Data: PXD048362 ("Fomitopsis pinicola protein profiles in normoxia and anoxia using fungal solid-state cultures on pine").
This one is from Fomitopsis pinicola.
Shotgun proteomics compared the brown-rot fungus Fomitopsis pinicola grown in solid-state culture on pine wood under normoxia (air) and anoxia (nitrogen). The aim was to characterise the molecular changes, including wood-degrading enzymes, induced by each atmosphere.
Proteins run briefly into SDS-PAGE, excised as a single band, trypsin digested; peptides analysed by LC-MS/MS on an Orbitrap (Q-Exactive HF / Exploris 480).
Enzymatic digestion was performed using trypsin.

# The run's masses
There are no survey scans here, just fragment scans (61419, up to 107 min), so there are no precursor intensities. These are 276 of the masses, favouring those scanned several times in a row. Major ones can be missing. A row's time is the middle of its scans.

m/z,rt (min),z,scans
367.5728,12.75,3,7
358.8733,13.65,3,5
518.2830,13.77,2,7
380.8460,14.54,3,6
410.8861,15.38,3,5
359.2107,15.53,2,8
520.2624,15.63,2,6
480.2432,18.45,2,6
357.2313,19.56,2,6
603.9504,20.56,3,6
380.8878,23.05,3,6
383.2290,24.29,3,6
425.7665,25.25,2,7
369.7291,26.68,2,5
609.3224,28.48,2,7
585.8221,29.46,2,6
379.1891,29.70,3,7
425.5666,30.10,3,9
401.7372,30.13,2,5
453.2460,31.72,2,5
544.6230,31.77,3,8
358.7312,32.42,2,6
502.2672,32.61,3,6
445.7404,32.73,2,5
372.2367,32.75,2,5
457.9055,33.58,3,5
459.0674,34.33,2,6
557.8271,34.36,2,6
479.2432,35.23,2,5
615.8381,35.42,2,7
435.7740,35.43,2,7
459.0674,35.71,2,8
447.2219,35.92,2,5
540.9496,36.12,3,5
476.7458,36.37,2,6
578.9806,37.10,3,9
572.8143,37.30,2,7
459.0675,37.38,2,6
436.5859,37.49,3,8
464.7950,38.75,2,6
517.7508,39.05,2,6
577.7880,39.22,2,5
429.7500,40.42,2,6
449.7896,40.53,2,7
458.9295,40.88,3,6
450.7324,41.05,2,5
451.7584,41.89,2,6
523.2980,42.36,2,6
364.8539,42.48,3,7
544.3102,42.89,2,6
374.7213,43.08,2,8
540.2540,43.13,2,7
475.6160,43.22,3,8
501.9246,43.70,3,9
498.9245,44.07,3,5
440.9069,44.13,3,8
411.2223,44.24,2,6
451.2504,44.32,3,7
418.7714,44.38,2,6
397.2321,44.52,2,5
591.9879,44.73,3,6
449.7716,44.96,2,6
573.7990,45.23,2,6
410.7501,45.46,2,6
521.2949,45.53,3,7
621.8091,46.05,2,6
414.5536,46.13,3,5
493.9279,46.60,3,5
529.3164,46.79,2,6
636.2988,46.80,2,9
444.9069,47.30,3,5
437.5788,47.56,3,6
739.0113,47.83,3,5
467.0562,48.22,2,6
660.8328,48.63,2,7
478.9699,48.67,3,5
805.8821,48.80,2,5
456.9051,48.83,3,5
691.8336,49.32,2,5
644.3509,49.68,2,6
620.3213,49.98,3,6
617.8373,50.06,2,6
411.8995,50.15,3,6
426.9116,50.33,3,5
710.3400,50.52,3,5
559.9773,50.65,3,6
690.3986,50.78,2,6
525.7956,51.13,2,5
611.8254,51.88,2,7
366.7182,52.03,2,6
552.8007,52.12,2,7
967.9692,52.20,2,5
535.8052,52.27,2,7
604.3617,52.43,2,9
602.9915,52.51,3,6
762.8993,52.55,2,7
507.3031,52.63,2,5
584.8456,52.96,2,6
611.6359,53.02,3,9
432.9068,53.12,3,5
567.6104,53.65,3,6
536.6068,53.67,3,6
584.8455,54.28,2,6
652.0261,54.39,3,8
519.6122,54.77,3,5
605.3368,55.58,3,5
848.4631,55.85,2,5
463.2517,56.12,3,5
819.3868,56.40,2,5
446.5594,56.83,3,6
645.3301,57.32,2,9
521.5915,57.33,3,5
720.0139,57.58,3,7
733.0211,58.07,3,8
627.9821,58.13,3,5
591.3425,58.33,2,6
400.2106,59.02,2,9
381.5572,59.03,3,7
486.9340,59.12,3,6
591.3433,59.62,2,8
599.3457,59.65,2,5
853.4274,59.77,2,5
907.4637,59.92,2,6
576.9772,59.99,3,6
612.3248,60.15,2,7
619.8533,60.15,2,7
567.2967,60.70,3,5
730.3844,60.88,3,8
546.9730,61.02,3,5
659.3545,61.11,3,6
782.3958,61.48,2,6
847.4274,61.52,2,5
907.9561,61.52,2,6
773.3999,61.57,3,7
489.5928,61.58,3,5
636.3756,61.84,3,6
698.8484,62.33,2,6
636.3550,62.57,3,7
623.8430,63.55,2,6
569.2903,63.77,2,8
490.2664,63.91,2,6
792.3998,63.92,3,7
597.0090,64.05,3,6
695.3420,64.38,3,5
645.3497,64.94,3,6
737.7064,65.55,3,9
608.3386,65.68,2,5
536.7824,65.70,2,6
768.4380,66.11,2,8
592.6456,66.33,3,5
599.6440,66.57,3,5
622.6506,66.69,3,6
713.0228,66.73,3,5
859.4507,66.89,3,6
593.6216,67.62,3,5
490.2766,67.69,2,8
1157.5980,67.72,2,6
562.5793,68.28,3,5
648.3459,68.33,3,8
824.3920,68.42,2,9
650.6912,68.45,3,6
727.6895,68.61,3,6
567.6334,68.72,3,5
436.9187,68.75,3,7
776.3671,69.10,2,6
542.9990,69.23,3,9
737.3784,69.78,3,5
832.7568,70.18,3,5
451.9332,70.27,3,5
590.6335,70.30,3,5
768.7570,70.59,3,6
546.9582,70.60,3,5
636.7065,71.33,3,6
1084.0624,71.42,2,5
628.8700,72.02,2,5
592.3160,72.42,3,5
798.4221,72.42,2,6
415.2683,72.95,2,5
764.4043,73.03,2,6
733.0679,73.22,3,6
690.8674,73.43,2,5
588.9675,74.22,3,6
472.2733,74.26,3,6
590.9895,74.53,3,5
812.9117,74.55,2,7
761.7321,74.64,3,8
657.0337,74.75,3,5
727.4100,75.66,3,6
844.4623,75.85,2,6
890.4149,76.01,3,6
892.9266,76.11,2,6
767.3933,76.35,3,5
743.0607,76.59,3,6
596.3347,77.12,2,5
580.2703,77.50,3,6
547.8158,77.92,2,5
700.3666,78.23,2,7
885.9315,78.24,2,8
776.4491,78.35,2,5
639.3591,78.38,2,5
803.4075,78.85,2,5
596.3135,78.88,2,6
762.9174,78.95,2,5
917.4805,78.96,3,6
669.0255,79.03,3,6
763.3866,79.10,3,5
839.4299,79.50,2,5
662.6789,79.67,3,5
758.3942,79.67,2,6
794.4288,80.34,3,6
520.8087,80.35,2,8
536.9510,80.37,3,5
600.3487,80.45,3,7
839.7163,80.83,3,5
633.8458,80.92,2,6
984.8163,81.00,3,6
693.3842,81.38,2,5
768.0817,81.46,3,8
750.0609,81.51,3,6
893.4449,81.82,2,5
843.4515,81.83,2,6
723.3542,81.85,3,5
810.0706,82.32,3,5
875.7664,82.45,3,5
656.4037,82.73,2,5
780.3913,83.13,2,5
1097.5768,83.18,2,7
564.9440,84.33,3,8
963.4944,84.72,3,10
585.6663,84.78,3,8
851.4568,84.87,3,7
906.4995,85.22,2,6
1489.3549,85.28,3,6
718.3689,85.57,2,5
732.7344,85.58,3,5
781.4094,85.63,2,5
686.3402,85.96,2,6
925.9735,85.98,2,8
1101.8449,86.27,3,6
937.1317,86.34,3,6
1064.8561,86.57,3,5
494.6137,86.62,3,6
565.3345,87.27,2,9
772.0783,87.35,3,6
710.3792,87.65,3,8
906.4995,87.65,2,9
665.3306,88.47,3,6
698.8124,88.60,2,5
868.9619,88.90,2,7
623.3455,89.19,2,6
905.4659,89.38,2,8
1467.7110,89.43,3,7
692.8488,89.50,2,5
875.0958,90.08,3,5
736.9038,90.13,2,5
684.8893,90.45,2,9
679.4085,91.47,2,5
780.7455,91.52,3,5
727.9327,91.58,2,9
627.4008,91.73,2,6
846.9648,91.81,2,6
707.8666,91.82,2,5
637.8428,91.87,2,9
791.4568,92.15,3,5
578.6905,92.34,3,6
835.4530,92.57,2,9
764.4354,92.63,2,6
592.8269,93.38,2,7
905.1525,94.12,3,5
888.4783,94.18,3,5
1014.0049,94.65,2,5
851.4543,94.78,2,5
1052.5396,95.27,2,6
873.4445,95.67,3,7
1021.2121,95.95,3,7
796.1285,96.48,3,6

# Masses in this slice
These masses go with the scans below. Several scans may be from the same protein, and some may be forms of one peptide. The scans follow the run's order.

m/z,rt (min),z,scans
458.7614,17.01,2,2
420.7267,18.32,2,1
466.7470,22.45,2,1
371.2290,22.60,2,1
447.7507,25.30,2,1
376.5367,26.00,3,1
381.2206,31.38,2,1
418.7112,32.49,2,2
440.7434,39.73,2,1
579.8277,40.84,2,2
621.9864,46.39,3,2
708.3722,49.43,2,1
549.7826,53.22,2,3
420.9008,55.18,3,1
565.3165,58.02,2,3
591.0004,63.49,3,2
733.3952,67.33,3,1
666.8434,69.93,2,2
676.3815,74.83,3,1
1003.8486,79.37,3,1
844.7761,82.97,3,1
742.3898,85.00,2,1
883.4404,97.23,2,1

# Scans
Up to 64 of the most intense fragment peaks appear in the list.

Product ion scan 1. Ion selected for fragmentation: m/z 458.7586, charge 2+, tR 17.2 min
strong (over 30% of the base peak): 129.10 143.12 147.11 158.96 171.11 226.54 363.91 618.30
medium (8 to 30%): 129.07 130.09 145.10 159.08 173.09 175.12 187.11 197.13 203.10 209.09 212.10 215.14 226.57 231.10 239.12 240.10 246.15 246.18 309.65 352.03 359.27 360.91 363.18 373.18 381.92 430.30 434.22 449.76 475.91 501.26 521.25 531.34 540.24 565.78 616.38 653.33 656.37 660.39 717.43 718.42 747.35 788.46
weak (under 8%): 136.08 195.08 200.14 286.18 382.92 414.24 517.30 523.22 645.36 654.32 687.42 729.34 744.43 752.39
Marked peaks: 147.11 = y1 +K; 246.18 = y2 +V; 359.27 = y3 +L; 430.30 = y4 +A; 531.34 = y5 +T; 660.39 = y6 +E; 788.46 = y7 +Q; 129.10 = y1-18; 130.09 = y1-17; 239.12 = b2-18; 240.10 = b2-17; 540.24 = b5-18; 653.33 = b6-18; 654.32 = b6-17; 752.39 = b7-18; 449.76 = precursor-18(2+); 286.18 = int(TAL)
Ranking:
* QQETALVK 99%
From: PCI domain-containing protein (FOMPIDRAFT_1024375, S8FKV7, Fomitopsis schrenkii)
Probable second peptide in the scan: AVEPSAGMR, charge 2, m/z 459.23; its peaks: 171.11 = b2; 175.12 = y1; 363.18 = y3; 434.22 = y4; 521.25 = y5; 618.30 = y6; 747.35 = y7

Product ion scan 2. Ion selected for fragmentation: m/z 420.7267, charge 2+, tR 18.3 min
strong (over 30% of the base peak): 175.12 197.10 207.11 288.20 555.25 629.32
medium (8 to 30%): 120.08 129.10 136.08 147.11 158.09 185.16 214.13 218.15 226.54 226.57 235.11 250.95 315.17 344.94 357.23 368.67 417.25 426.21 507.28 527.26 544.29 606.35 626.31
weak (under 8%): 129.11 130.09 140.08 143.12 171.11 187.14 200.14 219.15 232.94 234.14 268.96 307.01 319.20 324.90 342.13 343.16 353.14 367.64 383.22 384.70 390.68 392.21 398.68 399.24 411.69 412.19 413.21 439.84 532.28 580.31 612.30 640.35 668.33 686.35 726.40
Marked peaks: 147.11 = y1 +K; 218.15 = y2 +A; 319.20 = y3 +T; 507.28 = y5 +ST; 606.35 = y6 +V; 235.11 = b2 +SF; 129.10 = y1-18; 130.09 = y1-17; 200.14 = y2-18; 207.11 = a2; 120.08 = F immonium
Ranking:
* SFVSTTAK 98%
From: PCI domain-containing protein (FOMPIDRAFT_1024375, S8FKV7, Fomitopsis schrenkii)

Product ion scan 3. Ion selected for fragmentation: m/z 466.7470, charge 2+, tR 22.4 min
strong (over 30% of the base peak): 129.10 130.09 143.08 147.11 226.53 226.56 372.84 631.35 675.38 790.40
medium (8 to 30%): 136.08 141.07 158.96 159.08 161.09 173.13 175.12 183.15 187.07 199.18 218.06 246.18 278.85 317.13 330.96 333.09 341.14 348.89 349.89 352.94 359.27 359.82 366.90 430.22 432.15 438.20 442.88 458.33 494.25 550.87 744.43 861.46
Marked peaks: 147.11 = y1 +K; 246.18 = y2 +V; 359.27 = y3 +L; 458.33 = y4 +V; 675.38 = y6 +GC(cam); 790.40 = y7 +D; 861.46 = y8 +A; 143.08 = b2 +AA; 129.10 = y1-18; 130.09 = y1-17; 317.13 = int(GC(cam)V); 333.09 = int(DGC(cam)); 432.15 = int(DGC(cam)V)
Ranking:
* AADGC(cam)VLVK 99%
From: Profilin (FOMPIDRAFT_1021623, S8G3B7, Fomitopsis schrenkii)

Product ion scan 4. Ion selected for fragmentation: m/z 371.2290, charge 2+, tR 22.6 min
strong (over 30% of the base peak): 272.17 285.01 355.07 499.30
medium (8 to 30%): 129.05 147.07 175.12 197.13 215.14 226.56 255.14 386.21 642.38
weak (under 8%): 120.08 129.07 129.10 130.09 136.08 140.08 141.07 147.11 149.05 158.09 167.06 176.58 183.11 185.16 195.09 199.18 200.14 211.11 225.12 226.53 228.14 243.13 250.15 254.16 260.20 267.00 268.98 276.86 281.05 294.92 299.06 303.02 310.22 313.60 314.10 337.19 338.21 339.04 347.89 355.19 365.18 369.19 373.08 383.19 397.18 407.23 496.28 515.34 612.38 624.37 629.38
Marked peaks: 147.11 = y1 +K; 260.20 = y2 +L; 642.38 = y6; 197.13 = b2 +VP; 129.10 = y1-18; 130.09 = y1-17; 624.37 = y6-18
Ranking:
* VPGDLLK 35%
* none of these 65%
From: Uncharacterized protein (FOMPIDRAFT_1062995, S8F7P9, Fomitopsis schrenkii), if the peptide is right

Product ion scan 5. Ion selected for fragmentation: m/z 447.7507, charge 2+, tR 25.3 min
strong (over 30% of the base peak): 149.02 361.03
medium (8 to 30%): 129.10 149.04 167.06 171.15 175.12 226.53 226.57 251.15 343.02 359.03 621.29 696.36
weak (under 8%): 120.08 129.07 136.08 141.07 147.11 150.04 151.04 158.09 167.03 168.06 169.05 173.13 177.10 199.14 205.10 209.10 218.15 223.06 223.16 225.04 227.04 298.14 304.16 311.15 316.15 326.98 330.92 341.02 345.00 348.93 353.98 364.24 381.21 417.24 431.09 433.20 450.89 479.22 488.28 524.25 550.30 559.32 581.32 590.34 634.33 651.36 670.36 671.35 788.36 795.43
Marked peaks: 147.11 = y1 +K; 218.15 = y2 +A; 381.21 = y3 +Y; 696.36 = y6 +DSL; 795.43 = y7 +V; 199.14 = b2 +VV; 129.10 = y1-18; 171.15 = a2; 136.08 = Y immonium
Ranking:
* VVDSLYAK 90%
From: PCI domain-containing protein (FOMPIDRAFT_1024375, S8FKV7, Fomitopsis schrenkii)

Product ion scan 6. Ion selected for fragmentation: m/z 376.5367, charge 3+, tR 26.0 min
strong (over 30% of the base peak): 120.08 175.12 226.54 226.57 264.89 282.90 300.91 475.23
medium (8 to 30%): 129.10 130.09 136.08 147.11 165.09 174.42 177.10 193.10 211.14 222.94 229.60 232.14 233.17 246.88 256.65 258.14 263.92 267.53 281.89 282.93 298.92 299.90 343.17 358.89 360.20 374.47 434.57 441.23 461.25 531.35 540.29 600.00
Marked peaks: 175.12 = y1 +R; 232.14 = y2 +G; 360.20 = y3 +Q; 475.23 = y4 +D; 441.23 = b4; 540.29 = b5 +V; 343.17 = y3-17; 229.60 = y4-17(2+); 120.08 = F immonium
Ranking:
* VFHGVLDQGR 99%
From: PCI domain-containing protein (FOMPIDRAFT_1024375, S8FKV7, Fomitopsis schrenkii)

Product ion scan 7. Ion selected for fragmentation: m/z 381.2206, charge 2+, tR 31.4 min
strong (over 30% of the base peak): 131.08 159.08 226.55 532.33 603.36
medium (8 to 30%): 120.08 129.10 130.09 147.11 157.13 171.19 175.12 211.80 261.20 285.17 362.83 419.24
Marked peaks: 175.12 = y1 +R; 419.24 = y3 +ML; 532.33 = y4 +L; 603.36 = y5 +A; 159.08 = b2 +SA; 131.08 = a2
Ranking:
* SAALMLR 95%
From: Isopropylmalate dehydrogenase-like domain-containing protein (FOMPIDRAFT_1022714, S8EHT9, Fomitopsis schrenkii)

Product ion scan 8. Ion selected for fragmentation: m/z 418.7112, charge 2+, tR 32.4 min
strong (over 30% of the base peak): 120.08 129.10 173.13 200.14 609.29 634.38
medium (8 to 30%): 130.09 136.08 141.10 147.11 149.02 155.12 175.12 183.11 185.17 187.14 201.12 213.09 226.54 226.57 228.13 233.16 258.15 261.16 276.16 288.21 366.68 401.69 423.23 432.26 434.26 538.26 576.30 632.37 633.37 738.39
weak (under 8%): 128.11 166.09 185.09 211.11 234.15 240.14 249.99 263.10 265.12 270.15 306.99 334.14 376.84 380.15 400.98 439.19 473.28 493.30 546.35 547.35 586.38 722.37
Marked peaks: 147.11 = y1 +K; 276.16 = y2 +E; 423.23 = y3 +F; 538.26 = y4 +D; 609.29 = y5 +A; 722.37 = y6 +L; 228.13 = b2 +NL; 129.10 = y1-18; 130.09 = y1-17; 258.15 = y2-18; 211.11 = b2-17; 200.14 = a2; 334.14 = int(ADF); 120.08 = F immonium
Ranking:
* NLADFEK 99%
From: PCI domain-containing protein (FOMPIDRAFT_1024375, S8FKV7, Fomitopsis schrenkii)

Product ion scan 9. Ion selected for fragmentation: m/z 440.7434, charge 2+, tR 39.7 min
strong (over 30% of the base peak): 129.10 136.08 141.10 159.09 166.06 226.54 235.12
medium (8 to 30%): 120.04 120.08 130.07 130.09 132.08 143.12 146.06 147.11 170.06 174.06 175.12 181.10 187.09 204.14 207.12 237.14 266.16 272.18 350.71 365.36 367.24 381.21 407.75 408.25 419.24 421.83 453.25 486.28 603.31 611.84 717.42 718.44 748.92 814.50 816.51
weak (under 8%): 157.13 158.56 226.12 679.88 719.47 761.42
Marked peaks: no assignments
Ranking: none found

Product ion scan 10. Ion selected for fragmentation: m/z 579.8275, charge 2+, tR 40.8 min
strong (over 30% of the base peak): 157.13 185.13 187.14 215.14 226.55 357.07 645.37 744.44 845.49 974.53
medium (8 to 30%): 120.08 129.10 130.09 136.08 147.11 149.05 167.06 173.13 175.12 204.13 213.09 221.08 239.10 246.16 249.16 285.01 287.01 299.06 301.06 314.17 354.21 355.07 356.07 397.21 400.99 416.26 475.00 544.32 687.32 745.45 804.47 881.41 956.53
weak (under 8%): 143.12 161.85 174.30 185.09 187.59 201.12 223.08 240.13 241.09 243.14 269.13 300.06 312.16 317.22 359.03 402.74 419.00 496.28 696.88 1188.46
Marked peaks: 175.12 = y1 +R; 246.16 = y2 +A; 416.26 = y4 +GL; 544.32 = y5 +Q; 645.37 = y6 +T; 744.44 = y7 +V; 845.49 = y8 +T; 974.53 = y9 +E; 185.13 = b2 +AL; 314.17 = b3 +E; 956.53 = y9-18; 397.21 = b4-18; 496.28 = b5-18; 157.13 = a2; 173.13 = int(TV-28); 201.12 = int(TV); 215.14 = int(LE-28); 243.14 = int(LE)
Ranking:
* ALETVTQGLAR 99%
From: Fe2OG dioxygenase domain-containing protein (FOMPIDRAFT_1046000, S8G3A3, Fomitopsis schrenkii)

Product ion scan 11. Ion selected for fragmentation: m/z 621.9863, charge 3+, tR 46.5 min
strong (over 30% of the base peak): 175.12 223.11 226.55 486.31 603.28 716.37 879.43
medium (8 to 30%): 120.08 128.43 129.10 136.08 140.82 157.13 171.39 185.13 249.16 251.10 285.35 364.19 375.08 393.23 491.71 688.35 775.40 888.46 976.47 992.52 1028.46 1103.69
Marked peaks: 175.12 = y1 +R; 486.31 = y4 +PTI; 775.40 = y7 +SSD; 185.13 = b2 +AL; 976.47 = b8; 888.46 = y15-17(2+); 157.13 = a2; 136.08 = Y immonium
Ranking:
* ALKDYQQELSSDPTIR 90%
From: PCI domain-containing protein (FOMPIDRAFT_1024375, S8FKV7, Fomitopsis schrenkii)
Probable second peptide in the scan: SYLYLANQDR, charge 2, m/z 621.81; its peaks: 251.10 = b2; 364.19 = b3; 716.37 = y6; 879.43 = y7; 992.52 = y8

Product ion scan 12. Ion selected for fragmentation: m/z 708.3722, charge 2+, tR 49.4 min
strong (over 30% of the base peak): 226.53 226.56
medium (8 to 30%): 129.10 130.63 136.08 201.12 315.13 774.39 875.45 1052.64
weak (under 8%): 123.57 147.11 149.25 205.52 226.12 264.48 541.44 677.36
Marked peaks: 147.11 = y1 +K; 677.36 = y7; 774.39 = y8 +P; 875.45 = y9 +T; 315.13 = b3 +EGQ; 129.10 = y1-18
Ranking:
* EGQILTPDLGGTSK 90%
From: Isopropylmalate dehydrogenase-like domain-containing protein (FOMPIDRAFT_1022714, S8EHT9, Fomitopsis schrenkii)

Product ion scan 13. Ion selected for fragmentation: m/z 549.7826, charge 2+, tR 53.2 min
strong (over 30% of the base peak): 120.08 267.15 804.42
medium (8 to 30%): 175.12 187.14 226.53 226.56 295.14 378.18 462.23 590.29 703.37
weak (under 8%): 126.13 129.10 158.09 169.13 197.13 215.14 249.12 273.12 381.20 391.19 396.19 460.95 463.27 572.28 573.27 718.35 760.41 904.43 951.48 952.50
Marked peaks: 175.12 = y1 +R; 391.19 = y3 +TD; 462.23 = y4 +A; 590.29 = y5 +Q; 703.37 = y6 +L; 804.42 = y7 +T; 951.48 = y8 +F; 295.14 = b2 +FF; 396.19 = b3 +T; 158.09 = y1-17; 273.12 = y2-17; 572.28 = y5-18; 573.27 = y5-17; 378.18 = b3-18; 267.15 = a2; 187.14 = int(TL-28); 197.13 = int(TL-18); 215.14 = int(TL); 249.12 = int(FT); 120.08 = F immonium
Ranking:
* FFTLQATDR 99%
From: Profilin (FOMPIDRAFT_1021623, S8G3B7, Fomitopsis schrenkii)

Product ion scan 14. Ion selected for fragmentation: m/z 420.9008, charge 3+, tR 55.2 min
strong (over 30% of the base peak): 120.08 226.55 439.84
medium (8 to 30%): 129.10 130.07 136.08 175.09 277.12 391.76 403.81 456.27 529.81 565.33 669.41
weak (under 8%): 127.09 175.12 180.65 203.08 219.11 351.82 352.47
Marked peaks: 175.12 = y1 +R; 669.41 = y6; 391.76 = y7(2+) +I; 456.27 = y8(2+) +E; 529.81 = y9(2+) +F; 565.33 = y10(2+) +A; 203.08 = b2 +MA; 175.09 = a2; 120.08 = F immonium
Ranking:
* MAFEIALGRPR 99%
From: Isopropylmalate dehydrogenase-like domain-containing protein (FOMPIDRAFT_1022714, S8EHT9, Fomitopsis schrenkii)

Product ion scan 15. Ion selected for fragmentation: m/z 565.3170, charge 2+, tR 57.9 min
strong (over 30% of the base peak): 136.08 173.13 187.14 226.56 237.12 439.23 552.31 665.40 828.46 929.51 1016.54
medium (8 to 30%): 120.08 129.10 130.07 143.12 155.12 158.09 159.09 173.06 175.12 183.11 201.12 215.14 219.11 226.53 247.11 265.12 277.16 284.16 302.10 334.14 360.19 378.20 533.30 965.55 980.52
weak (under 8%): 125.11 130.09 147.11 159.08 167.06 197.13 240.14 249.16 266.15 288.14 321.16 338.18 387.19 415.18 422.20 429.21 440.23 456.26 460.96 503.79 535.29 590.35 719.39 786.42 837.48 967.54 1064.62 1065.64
Marked peaks: 175.12 = y1 +R; 338.18 = y2 +Y; 439.23 = y3 +T; 552.31 = y4 +I; 665.40 = y5 +L; 828.46 = y6 +Y; 929.51 = y7 +T; 1016.54 = y8 +S; 201.12 = b2 +LS; 158.09 = y1-17; 321.16 = y2-17; 422.20 = y3-17; 535.29 = y4-17; 456.26 = y7-18(2+); 183.11 = b2-18; 284.16 = b3-18; 173.13 = a2; 187.14 = int(IT-28); 197.13 = int(IT-18); 215.14 = int(IT); 237.12 = int(TY-28); 247.11 = int(TY-18); 249.16 = int(YL-28); 265.12 = int(TY); 277.16 = int(YL); 360.19 = int(TYL-18); 378.20 = int(TYL); 136.08 = Y immonium
Ranking:
* LSTYLITYR 99%
From: 60S ribosomal protein L21 (DAEQUDRAFT_733284, A0A165L4Q2, Daedalea quercina)

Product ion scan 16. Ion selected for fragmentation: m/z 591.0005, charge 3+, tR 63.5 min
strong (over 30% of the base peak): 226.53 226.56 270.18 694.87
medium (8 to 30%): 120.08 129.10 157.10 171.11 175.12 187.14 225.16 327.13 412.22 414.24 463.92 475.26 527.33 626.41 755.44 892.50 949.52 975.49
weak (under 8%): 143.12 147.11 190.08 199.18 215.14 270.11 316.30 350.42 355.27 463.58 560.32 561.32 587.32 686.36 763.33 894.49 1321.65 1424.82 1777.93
Marked peaks: 175.12 = y1 +R; 414.24 = y4 +PAA; 527.33 = y5 +I; 626.41 = y6 +V; 755.44 = y7 +E; 892.50 = y8 +H; 949.52 = y9 +G; 475.26 = y9(2+); 560.32 = y11(2+) +GI; 694.87 = y14(2+) +PGD; 157.10 = b2 +VG; 270.18 = b3 +L; 686.36 = y14-17(2+); 129.10 = a2; 143.12 = int(GL-28); 171.11 = int(GL); 270.11 = int(PGD); 327.13 = int(PGDG)
Ranking:
* VGLIPGDGIGHEVIPAAR 99%
From: Isopropylmalate dehydrogenase-like domain-containing protein (FOMPIDRAFT_1022714, S8EHT9, Fomitopsis schrenkii)

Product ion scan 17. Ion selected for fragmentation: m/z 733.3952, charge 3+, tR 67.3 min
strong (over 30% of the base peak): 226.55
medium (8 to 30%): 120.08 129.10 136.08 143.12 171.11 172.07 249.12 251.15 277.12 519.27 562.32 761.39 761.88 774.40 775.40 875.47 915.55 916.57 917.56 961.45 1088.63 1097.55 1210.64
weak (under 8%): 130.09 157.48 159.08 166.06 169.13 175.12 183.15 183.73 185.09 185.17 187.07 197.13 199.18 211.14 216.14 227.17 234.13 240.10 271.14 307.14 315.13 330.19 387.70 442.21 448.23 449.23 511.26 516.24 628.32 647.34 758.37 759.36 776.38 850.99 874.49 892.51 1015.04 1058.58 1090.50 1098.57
Marked peaks: 449.23 = y5; 562.32 = y6 +L; 774.40 = y8 +PD; 387.70 = y8(2+); 892.51 = y17(2+); 171.11 = b2 +AV; 1097.55 = b10; 1210.64 = b11 +I; 875.47 = b16(2+); 129.10 = y1-18; 130.09 = y1-17; 216.14 = y2-18; 448.23 = b8-17(2+); 143.12 = a2
Ranking:
* AVDEVIREGQILTPDLGGTSK 90%
From: Isopropylmalate dehydrogenase-like domain-containing protein (FOMPIDRAFT_1022714, S8EHT9, Fomitopsis schrenkii)

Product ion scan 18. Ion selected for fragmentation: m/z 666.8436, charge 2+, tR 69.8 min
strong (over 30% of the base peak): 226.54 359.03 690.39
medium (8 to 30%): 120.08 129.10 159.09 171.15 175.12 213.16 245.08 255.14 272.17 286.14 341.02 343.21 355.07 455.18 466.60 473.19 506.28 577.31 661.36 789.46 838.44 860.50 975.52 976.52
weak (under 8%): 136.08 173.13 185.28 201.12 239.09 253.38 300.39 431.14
Marked peaks: 175.12 = y1 +R; 272.17 = y2 +P; 343.21 = y3 +A; 506.28 = y4 +Y; 577.31 = y5 +A; 690.39 = y6 +I; 789.46 = y7 +V; 860.50 = y8 +A; 975.52 = y9 +D; 245.08 = b2 +ED; 473.19 = b4 +ID; 255.14 = y2-17; 455.18 = b4-18; 286.14 = int(DAV); 136.08 = Y immonium
Ranking:
* EDIDAVIAYAPR 99%
From: Fe2OG dioxygenase domain-containing protein (FOMPIDRAFT_1046000, S8G3A3, Fomitopsis schrenkii)

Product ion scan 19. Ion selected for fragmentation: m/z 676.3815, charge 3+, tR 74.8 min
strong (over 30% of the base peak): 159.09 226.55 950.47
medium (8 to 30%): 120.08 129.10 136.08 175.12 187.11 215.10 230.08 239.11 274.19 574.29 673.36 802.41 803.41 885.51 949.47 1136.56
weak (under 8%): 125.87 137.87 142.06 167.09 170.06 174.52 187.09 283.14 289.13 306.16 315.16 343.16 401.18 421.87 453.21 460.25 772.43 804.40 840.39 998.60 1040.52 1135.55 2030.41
Marked peaks: 175.12 = y1 +R; 772.43 = y6; 885.51 = y7 +L; 998.60 = y8 +L; 239.11 = b2 +TH; 136.08 = Y immonium
Ranking:
* THLSALYDKLLEQNLLR 90%
From: PCI domain-containing protein (FOMPIDRAFT_1024375, S8FKV7, Fomitopsis schrenkii)
Probable second peptide in the scan: DVWFEVNGEVR, charge 2, m/z 675.33; its peaks: 215.10 = b2; 274.19 = y2; 401.18 = b3; 460.25 = y4; 574.29 = y5; 673.36 = y6; 949.47 = y8; 1135.55 = y9

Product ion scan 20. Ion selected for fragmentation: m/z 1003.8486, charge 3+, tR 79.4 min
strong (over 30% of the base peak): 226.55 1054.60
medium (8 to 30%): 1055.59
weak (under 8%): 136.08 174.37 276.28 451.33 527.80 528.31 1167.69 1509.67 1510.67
Marked peaks: 1054.60 = y10; 527.80 = y10(2+); 1167.69 = y11 +L; 1509.67 = b14; 136.08 = Y immonium; 1510.67 = b14 13C
Ranking:
* RGEVGTTDSVNYTEYGLLPTGQVNLIGR 60%
* none of these 40%
From: Fe2OG dioxygenase domain-containing protein (FOMPIDRAFT_1046000, S8G3A3, Fomitopsis schrenkii), if the peptide is right

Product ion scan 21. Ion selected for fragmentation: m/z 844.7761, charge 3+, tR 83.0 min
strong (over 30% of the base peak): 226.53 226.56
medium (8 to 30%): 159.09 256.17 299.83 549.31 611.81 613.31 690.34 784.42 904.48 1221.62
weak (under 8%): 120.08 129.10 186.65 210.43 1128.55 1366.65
Marked peaks: 690.34 = y6; 904.48 = y8 +TL; 1221.62 = y11 +PGY; 256.17 = b3 +AAI; 129.10 = y1-18; 159.09 = W immonium
Ranking:
* AAIIGLQGGVWASSPGYTLSAQEQK 60%
* none of these 40%
From: Profilin (FOMPIDRAFT_1021623, S8G3B7, Fomitopsis schrenkii), if the peptide is right

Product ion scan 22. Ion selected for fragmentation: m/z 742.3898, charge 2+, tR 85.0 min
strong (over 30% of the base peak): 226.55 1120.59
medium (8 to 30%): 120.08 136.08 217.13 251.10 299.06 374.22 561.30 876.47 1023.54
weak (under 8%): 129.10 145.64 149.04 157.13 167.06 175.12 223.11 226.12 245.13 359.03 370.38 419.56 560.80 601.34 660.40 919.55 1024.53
Marked peaks: 175.12 = y1 +R; 374.22 = y3 +AQ; 601.34 = y5 +NI; 876.47 = y7 +FQ; 1023.54 = y8 +F; 1120.59 = y9 +P; 560.80 = y9(2+); 251.10 = b2 +YS; 223.11 = a2; 217.13 = int(PF-28); 245.13 = int(PF); 120.08 = F immonium; 136.08 = Y immonium
Ranking:
* YSIPFFQNIAQR 99%
From: Fe2OG dioxygenase domain-containing protein (FOMPIDRAFT_1046000, S8G3A3, Fomitopsis schrenkii)

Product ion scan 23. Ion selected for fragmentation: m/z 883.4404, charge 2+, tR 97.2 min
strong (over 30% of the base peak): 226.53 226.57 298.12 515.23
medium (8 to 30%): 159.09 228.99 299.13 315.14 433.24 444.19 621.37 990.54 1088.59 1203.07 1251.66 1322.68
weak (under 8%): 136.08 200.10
Marked peaks: 433.24 = y4; 1088.59 = y10; 1251.66 = y11 +Y; 1322.68 = y12 +A; 444.19 = b3 +(ac)-SWQ; 515.23 = b4 +A; 298.12 = b2-18; 200.10 = int(QA); 315.14 = int(WQ); 136.08 = Y immonium; 159.09 = W immonium
Ranking:
* (ac)-SWQAYVDTNLIGTQK 90%
From: Profilin (FOMPIDRAFT_1021623, S8G3B7, Fomitopsis schrenkii)

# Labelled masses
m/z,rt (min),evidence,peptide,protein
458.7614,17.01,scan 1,QQETALVK,PCI domain-containing protein (S8FKV7)
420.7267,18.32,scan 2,SFVSTTAK,PCI domain-containing protein (S8FKV7)
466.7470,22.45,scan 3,AADGC(cam)VLVK,Profilin (S8G3B7)
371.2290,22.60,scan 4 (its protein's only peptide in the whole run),VPGDLLK (only a guess),"Uncharacterized protein (S8F7P9), if the peptide is right (rests on one peptide)"
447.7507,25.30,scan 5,VVDSLYAK,PCI domain-containing protein (S8FKV7)
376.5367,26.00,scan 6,VFHGVLDQGR,PCI domain-containing protein (S8FKV7)
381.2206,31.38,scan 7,SAALMLR,Isopropylmalate dehydrogenase-like domain-containing protein (S8EHT9)
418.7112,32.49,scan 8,NLADFEK,PCI domain-containing protein (S8FKV7)
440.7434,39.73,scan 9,not assigned,-
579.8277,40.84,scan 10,ALETVTQGLAR,Fe2OG dioxygenase domain-containing protein (S8G3A3)
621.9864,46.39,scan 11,ALKDYQQELSSDPTIR,PCI domain-containing protein (S8FKV7)
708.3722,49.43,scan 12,EGQILTPDLGGTSK,Isopropylmalate dehydrogenase-like domain-containing protein (S8EHT9)
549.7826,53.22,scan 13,FFTLQATDR,Profilin (S8G3B7)
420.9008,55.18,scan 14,MAFEIALGRPR,Isopropylmalate dehydrogenase-like domain-containing protein (S8EHT9)
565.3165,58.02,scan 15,LSTYLITYR,60S ribosomal protein L21 (A0A165L4Q2)
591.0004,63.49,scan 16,VGLIPGDGIGHEVIPAAR,Isopropylmalate dehydrogenase-like domain-containing protein (S8EHT9)
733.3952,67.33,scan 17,AVDEVIREGQILTPDLGGTSK,Isopropylmalate dehydrogenase-like domain-containing protein (S8EHT9)
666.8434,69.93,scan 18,EDIDAVIAYAPR,Fe2OG dioxygenase domain-containing protein (S8G3A3)
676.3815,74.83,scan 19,THLSALYDKLLEQNLLR,PCI domain-containing protein (S8FKV7)
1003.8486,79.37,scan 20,RGEVGTTDSVNYTEYGLLPTGQVNLIGR (uncertain),"Fe2OG dioxygenase domain-containing protein (S8G3A3), if the peptide is right"
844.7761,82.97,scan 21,AAIIGLQGGVWASSPGYTLSAQEQK (uncertain),"Profilin (S8G3B7), if the peptide is right"
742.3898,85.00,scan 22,YSIPFFQNIAQR,Fe2OG dioxygenase domain-containing protein (S8G3A3)
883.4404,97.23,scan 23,(ac)-SWQAYVDTNLIGTQK,Profilin (S8G3B7)

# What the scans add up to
- Scans 1, 2, 5, 6, 8, 11 and 19: 7 peptides of PCI domain-containing protein (FOMPIDRAFT_1024375, S8FKV7, Fomitopsis schrenkii). These scans cover residues 46-53, 76-83, 299-338, 374-383 and 411-418 of its 423 residues.
- Scans 3, 13 and 23: 3 peptides of Profilin (FOMPIDRAFT_1021623, S8G3B7, Fomitopsis schrenkii). These scans cover residues 2-16, 68-76 and 83-91 of its 126 residues. Scan 21 may belong here too.
- Scans 7, 12, 14, 16 and 17: 5 peptides of Isopropylmalate dehydrogenase-like domain-containing protein (FOMPIDRAFT_1022714, S8EHT9, Fomitopsis schrenkii). These scans cover residues 14-31, 170-180, 302-308 and 322-342 of its 354 residues.
- Scans 10, 18 and 22: 3 peptides of Fe2OG dioxygenase domain-containing protein (FOMPIDRAFT_1046000, S8G3A3, Fomitopsis schrenkii). These scans cover residues 49-60, 247-257 and 274-285 of its 364 residues. Scan 20 may belong here too.